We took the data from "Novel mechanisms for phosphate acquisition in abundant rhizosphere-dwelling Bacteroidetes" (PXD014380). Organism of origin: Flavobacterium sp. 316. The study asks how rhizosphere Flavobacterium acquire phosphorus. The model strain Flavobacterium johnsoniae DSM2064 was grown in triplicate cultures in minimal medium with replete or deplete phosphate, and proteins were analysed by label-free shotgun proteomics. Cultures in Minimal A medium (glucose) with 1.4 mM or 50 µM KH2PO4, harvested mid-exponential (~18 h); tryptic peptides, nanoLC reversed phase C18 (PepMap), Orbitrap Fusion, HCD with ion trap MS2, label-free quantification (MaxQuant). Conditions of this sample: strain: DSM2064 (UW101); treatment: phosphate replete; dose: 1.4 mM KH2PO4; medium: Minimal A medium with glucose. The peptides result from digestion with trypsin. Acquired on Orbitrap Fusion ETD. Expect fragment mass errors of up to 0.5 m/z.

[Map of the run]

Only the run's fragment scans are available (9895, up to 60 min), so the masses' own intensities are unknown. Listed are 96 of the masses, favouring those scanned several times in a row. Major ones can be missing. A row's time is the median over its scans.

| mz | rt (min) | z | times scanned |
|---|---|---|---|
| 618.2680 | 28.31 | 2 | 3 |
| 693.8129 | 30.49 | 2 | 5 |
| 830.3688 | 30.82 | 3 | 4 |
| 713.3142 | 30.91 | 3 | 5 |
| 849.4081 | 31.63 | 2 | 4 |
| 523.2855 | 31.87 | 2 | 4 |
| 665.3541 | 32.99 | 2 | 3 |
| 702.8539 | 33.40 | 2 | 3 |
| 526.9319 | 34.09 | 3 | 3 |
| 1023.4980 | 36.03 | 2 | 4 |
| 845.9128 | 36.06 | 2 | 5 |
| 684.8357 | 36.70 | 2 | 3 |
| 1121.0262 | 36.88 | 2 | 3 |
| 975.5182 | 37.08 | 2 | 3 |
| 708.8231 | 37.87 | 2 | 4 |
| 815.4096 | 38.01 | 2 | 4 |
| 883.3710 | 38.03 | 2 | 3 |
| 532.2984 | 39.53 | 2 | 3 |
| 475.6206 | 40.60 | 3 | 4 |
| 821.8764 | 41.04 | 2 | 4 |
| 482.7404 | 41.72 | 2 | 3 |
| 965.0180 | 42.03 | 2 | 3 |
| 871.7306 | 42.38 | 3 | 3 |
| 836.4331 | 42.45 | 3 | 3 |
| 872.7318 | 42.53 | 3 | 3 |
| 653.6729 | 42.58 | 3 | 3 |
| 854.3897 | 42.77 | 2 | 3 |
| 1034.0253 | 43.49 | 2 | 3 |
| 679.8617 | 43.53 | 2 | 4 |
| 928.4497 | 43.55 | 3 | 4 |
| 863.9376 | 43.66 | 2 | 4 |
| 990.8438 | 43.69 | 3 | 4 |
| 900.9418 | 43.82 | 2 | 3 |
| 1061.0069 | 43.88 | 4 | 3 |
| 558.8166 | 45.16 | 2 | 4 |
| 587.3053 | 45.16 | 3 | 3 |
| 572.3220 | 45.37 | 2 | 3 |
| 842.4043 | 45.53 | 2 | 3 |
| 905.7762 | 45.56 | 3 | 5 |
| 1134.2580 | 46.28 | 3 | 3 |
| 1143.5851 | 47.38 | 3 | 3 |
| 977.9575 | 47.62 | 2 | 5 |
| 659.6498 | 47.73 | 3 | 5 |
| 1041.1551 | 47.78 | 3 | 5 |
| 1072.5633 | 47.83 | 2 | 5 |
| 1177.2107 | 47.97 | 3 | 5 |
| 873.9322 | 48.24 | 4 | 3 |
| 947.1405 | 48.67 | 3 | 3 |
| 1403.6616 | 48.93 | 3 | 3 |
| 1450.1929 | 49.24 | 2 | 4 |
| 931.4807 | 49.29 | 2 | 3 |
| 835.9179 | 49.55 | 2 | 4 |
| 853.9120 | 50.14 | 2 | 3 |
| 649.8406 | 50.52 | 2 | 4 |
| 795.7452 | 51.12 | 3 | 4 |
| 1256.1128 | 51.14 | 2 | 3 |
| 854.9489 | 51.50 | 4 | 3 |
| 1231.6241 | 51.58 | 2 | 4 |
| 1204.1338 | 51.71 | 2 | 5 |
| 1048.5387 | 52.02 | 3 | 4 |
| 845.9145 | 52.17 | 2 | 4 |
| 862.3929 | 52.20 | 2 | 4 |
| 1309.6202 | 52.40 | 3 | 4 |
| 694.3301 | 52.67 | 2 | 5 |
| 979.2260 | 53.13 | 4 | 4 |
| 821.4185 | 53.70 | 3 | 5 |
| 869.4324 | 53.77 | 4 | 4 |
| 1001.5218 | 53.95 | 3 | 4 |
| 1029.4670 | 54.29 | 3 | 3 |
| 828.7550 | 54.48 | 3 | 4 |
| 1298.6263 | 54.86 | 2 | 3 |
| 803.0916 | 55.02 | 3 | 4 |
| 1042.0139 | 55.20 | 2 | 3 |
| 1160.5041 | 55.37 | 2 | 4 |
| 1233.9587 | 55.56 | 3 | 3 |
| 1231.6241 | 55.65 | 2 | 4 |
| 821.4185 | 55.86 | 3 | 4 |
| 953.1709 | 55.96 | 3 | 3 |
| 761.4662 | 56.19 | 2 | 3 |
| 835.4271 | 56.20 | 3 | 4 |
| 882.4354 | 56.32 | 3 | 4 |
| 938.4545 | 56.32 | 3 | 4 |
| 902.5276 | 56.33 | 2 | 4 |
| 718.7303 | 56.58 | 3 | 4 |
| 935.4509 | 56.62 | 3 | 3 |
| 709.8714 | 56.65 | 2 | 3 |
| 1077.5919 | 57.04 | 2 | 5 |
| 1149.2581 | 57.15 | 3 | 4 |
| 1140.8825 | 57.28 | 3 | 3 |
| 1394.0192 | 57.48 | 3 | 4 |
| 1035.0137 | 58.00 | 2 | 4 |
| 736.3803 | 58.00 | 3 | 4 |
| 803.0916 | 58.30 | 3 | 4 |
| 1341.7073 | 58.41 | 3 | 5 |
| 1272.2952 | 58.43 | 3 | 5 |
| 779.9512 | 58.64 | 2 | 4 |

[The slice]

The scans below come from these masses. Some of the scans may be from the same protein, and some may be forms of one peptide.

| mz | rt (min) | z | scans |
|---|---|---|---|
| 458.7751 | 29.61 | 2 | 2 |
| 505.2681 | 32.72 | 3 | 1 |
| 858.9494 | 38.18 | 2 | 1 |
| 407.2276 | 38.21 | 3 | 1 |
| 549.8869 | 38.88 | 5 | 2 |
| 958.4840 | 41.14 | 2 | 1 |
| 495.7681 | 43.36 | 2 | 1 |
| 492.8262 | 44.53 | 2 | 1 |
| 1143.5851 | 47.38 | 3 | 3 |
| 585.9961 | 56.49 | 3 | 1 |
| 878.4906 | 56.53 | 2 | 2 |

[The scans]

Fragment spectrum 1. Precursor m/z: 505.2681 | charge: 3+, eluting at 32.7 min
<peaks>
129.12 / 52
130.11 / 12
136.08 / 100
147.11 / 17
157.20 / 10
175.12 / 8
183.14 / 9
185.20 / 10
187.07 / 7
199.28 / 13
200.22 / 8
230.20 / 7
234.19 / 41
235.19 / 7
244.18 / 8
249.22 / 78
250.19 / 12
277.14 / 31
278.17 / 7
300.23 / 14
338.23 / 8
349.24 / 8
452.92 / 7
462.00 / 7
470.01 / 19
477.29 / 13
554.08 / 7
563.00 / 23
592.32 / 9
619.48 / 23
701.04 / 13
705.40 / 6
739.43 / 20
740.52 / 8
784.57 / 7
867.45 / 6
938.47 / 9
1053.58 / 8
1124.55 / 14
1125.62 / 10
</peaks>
Possible identities: {"IYIADAKFDKDSK": "99%"}
Explained peaks:
147.11,y1
234.19,y2
349.24,y3
175.12,y3^2
477.29,y4
592.32,y5
739.43,y6
867.45,y7
938.47,y8
470.01,y8^2
1053.58,y9
1124.55,y10
563.00,y10^2
619.48,y11^2
701.04,y12^2
277.14,b2
129.12,y1-H2O
452.92,b8-H2O^2
249.22,a2
136.08,Y immonium
740.52,y6+i
1125.62,y10+i

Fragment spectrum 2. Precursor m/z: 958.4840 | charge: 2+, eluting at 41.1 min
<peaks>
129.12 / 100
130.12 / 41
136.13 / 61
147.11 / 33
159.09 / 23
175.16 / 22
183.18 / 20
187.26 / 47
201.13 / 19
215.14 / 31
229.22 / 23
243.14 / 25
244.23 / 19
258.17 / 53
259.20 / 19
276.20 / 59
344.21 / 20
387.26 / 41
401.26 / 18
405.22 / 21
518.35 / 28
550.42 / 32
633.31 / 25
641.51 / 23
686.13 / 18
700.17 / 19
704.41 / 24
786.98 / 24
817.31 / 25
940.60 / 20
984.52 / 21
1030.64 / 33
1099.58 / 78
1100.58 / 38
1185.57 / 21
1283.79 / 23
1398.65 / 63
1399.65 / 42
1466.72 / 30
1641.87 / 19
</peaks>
Possible identities: not identified

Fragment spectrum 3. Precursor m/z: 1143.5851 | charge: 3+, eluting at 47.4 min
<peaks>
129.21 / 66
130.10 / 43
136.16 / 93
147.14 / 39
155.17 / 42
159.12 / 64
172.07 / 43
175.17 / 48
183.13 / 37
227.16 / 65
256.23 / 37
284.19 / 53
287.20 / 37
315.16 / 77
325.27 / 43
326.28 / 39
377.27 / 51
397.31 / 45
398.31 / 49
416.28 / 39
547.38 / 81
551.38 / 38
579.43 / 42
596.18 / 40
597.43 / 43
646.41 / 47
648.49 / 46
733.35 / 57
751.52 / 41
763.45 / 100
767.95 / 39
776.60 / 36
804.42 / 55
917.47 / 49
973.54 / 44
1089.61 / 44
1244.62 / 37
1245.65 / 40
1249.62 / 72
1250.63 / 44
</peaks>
Possible identities: {"IKGLHVEPIDYGNVPGC(+57.02)TYATPEIASVGLTEK": "90%"}
Explained peaks:
147.14,y1
377.27,y3
547.38,y5
646.41,y6
733.35,y7
804.42,y8
917.47,y9
1244.62,y12
648.49,b6
136.16,Y immonium

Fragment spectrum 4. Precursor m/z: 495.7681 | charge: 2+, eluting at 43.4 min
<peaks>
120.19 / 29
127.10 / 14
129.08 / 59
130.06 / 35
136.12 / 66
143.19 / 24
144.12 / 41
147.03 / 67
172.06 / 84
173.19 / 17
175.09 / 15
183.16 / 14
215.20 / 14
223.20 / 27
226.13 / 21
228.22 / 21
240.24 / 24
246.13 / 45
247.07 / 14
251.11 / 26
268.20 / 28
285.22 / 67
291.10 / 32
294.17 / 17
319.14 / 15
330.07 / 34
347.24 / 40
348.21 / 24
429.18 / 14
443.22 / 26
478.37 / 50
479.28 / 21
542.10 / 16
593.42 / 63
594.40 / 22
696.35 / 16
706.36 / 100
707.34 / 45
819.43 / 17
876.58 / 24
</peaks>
Possible identities: {"NGLLDMTVK": "99%"}
Explained peaks:
147.03,y1
246.13,y2
347.24,y3
478.37,y4
593.42,y5
706.36,y6
819.43,y7
876.58,y8
172.06,b2
285.22,b3
129.08,y1-H2O
228.22,y2-H2O
268.20,b3-NH3
144.12,a2
479.28,y4+i
594.40,y5+i
707.34,y6+i

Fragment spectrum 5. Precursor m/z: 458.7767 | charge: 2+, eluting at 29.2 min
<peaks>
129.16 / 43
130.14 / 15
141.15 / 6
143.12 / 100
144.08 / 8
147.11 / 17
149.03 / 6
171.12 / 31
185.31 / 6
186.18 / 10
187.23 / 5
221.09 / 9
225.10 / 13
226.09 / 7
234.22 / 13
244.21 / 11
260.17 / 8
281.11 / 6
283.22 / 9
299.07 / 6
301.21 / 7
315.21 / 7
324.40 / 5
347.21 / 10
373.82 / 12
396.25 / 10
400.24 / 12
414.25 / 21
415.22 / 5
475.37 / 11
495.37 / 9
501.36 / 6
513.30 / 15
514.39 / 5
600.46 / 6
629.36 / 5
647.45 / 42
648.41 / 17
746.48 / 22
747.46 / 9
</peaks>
Possible identities: {"GLVGDKISK": "90%"}
Explained peaks:
147.11,y1
234.22,y2
347.21,y3
475.37,y4
647.45,y6
324.40,y6^2
746.48,y7
373.82,y7^2
171.12,b2
129.16,y1-H2O
629.36,y6-H2O
315.21,y6-H2O^2
143.12,a2
414.25,a5
648.41,y6+i
747.46,y7+i

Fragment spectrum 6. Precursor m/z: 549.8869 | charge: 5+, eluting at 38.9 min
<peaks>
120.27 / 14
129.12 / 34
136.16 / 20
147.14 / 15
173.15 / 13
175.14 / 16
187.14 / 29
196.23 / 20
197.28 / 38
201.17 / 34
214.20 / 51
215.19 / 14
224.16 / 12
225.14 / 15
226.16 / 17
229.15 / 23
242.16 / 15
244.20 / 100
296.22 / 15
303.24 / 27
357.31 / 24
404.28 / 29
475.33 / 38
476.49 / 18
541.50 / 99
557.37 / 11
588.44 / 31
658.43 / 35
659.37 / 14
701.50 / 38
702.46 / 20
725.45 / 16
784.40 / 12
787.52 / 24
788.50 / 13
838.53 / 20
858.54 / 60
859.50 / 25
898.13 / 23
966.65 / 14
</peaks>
Possible identities: {"LDVTDKDNKVTEYSADHIIIATGAR": "90%"}
Explained peaks:
175.14,y1
303.24,y3
404.28,y4
475.33,y5
588.44,y6
701.50,y7
229.15,b2
787.52,b7
898.13,b16^2
966.65,b17^2
201.17,a2
136.16,Y immonium
702.46,y7+i
788.50,b7+i

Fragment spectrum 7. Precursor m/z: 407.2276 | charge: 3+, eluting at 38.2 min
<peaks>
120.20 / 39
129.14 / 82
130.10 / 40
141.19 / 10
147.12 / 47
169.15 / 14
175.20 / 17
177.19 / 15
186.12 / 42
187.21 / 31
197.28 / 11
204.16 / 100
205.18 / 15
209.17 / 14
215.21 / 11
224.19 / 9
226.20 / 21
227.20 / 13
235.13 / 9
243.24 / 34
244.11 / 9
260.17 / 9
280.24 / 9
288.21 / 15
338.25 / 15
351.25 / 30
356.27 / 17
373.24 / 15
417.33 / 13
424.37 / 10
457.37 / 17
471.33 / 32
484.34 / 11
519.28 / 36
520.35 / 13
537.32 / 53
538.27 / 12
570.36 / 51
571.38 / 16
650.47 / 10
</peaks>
Possible identities: {"NKIDVIEGFGK": "99%"}
Explained peaks:
147.12,y1
204.16,y2
351.25,y3
650.47,y6
243.24,b2
356.27,b3
471.33,b4
570.36,b5
129.14,y1-H2O
186.12,y2-H2O
226.20,b2-NH3
338.25,b3-H2O
215.21,a2
537.32,y5 or b10^2
120.20,F immonium
571.38,b5+i

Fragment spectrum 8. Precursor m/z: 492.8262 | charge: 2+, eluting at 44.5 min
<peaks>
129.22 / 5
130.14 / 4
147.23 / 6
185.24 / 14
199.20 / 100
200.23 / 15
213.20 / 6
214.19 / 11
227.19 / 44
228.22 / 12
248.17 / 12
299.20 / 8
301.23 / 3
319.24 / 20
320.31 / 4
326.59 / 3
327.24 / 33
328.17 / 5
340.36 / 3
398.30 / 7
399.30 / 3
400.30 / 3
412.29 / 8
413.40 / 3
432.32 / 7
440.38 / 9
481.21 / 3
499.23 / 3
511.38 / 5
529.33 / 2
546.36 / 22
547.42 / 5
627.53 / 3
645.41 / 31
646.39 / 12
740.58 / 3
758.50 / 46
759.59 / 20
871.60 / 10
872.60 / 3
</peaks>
Possible identities: {"LLIVNIATK": "99%"}
Explained peaks:
147.23,y1
248.17,y2
319.24,y3
432.32,y4
546.36,y5
645.41,y6
758.50,y7
871.60,y8
227.19,b2
340.36,b3
129.22,y1-H2O
301.23,y3-H2O
529.33,y5-NH3
627.53,y6-H2O
740.58,y7-H2O
199.20,a2
547.42,y5+i
646.39,y6+i
759.59,y7+i
872.60,y8+i

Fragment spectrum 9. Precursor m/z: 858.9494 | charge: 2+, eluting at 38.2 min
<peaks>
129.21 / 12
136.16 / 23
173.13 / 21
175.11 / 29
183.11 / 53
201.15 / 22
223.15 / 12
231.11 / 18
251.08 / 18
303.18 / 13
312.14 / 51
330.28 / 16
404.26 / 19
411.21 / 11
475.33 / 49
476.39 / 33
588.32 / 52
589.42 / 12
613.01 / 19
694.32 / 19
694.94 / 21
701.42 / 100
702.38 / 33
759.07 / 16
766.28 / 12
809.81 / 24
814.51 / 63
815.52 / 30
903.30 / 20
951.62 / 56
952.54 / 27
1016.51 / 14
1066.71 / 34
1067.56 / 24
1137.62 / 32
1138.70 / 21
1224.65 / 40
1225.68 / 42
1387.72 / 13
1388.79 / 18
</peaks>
Against scan 6, this peptide measures about 1028.51 Da lighter. Shared peaks include that scan's y1, y3, y4, y5, y6 and y7.
Possible identities: {"VTEYSADHIIIATGAR": "99%"}
Explained peaks:
175.11,y1
303.18,y3
404.26,y4
475.33,y5
588.32,y6
701.42,y7
814.51,y8
951.62,y9
1066.71,y10
1137.62,y11
1224.65,y12
613.01,y12^2
1387.72,y13
694.32,y13^2
759.07,y14^2
201.15,b2
330.28,b3
766.28,b7
903.30,b8
1016.51,b9
183.11,b2-H2O
312.14,b3-H2O
173.13,a2
136.16,Y immonium
589.42,y6+i
702.38,y7+i
815.52,y8+i
952.54,y9+i
1067.56,y10+i
1138.70,y11+i

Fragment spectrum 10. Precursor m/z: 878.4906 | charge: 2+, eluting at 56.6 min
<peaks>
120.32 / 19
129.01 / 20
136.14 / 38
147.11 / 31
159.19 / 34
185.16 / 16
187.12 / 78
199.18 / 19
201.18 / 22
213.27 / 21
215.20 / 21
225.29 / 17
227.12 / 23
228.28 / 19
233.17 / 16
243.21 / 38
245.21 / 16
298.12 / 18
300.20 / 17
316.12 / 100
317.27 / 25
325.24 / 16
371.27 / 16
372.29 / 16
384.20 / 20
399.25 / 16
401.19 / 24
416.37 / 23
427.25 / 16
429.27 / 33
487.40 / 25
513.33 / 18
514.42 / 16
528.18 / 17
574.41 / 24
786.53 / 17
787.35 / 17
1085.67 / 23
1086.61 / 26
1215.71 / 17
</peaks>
Possible identities: {"GEEILEADIVLSAVGIK": "99%"}
Explained peaks:
147.11,y1
317.27,y3
416.37,y4
487.40,y5
574.41,y6
786.53,y8
1085.67,y11
187.12,b2
316.12,b3
429.27,b4
243.21,y2-NH3
300.20,y3-NH3
399.25,y4-NH3
298.12,b3-H2O
159.19,a2
401.19,a4

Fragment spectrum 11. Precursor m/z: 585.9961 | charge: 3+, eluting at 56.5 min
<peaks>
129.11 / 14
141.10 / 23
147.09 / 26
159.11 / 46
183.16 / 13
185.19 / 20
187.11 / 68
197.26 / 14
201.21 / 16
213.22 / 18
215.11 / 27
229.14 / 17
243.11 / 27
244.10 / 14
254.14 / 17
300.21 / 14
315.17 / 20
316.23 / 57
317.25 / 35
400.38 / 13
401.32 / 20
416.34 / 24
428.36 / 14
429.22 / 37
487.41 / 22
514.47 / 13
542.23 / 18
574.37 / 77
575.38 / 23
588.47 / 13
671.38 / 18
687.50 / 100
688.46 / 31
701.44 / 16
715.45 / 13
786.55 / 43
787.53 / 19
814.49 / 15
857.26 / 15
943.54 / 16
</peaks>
Same neutral mass as scan 10, at another charge and at about the same time. The peaks in common include scan 10's b2, b3, y1, y3, y4, y5, y6 and y8.
Possible identities: {"GEEILEADIVLSAVGIK": "99%"}
Explained peaks:
147.09,y1
317.25,y3
416.34,y4
487.41,y5
574.37,y6
687.50,y7
786.55,y8
187.11,b2
316.23,b3
542.23,b5
671.38,b6
129.11,y1-H2O
300.21,y3-NH3
159.11,a2
429.22,b4 or b8^2
575.38,y6+i
688.46,y7+i
787.53,y8+i

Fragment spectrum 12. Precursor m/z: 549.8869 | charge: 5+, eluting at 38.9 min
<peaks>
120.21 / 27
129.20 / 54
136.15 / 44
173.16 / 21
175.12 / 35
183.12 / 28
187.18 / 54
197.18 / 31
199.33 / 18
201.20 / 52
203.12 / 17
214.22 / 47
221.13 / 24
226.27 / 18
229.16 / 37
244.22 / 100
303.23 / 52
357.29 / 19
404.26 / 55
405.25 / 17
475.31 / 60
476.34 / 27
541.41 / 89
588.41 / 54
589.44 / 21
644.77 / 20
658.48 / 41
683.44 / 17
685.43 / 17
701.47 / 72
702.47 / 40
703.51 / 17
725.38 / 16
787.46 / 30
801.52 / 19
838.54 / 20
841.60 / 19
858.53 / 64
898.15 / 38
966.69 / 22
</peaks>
Same precursor as scan 6 and at about the same time. Recurring here: that scan's b16^2, b17^2, y1, y3, y4, y5, y6 and y7.
Possible identities: {"LDVTDKDNKVTEYSADHIIIATGAR": "90%"}
Explained peaks:
175.12,y1
303.23,y3
404.26,y4
203.12,y4^2
475.31,y5
588.41,y6
701.47,y7
229.16,b2
787.46,b7
898.15,b16^2
966.69,b17^2
644.77,b17^3
683.44,y7-H2O
685.43,y13-H2O^2
201.20,a2
136.15,Y immonium
405.25,y4+i
589.44,y6+i
702.47,y7+i

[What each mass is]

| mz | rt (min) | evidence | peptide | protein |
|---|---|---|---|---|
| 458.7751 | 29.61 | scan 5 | GLVGDKISK | Uncharacterized protein (A0A444W259) |
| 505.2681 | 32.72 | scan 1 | IYIADAKFDKDSK | Methylamine dehydrogenase heavy chain (MADH) (A0AAC9D0S6) |
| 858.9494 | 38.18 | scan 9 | VTEYSADHIIIATGAR | lpd |
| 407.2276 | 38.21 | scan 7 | NKIDVIEGFGK | lpd |
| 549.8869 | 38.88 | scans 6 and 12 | LDVTDKDNKVTEYSADHIIIATGAR | lpd |
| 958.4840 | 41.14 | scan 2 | unknown | - |
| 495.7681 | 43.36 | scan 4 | NGLLDMTVK | Uncharacterized protein (A0A444W259) |
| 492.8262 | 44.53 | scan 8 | LLIVNIATK | Methylamine dehydrogenase heavy chain (MADH) (A0AAC9D0S6) |
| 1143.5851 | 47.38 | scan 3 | IKGLHVEPIDYGNVPGC(+57.02)TYATPEIASVGLTEK | lpd |
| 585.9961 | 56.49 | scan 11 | GEEILEADIVLSAVGIK | a variant or close relative of lpd |
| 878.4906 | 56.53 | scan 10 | GEEILEADIVLSAVGIK | a variant or close relative of lpd |

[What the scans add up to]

- Scans 1 and 8: 2 peptides of Methylamine dehydrogenase heavy chain (MADH) (BB050_02413, A0AAC9D0S6, Flavobacterium anhuiense). These scans cover residues 190-198 and 305-317 of its 344 residues.
- Scans 3, 6, 7, 9, 10, 11 and 12: 5 peptides of Dihydrolipoyl dehydrogenase (lpd, A0AAC9GJ50, Flavobacterium anhuiense) or of its close relatives.
- Scans 4 and 5: 2 peptides of Uncharacterized protein (NU08_0767, A0A444W259, Flavobacterium anhuiense). These scans cover residues 72-80 and 184-192 of its 285 residues.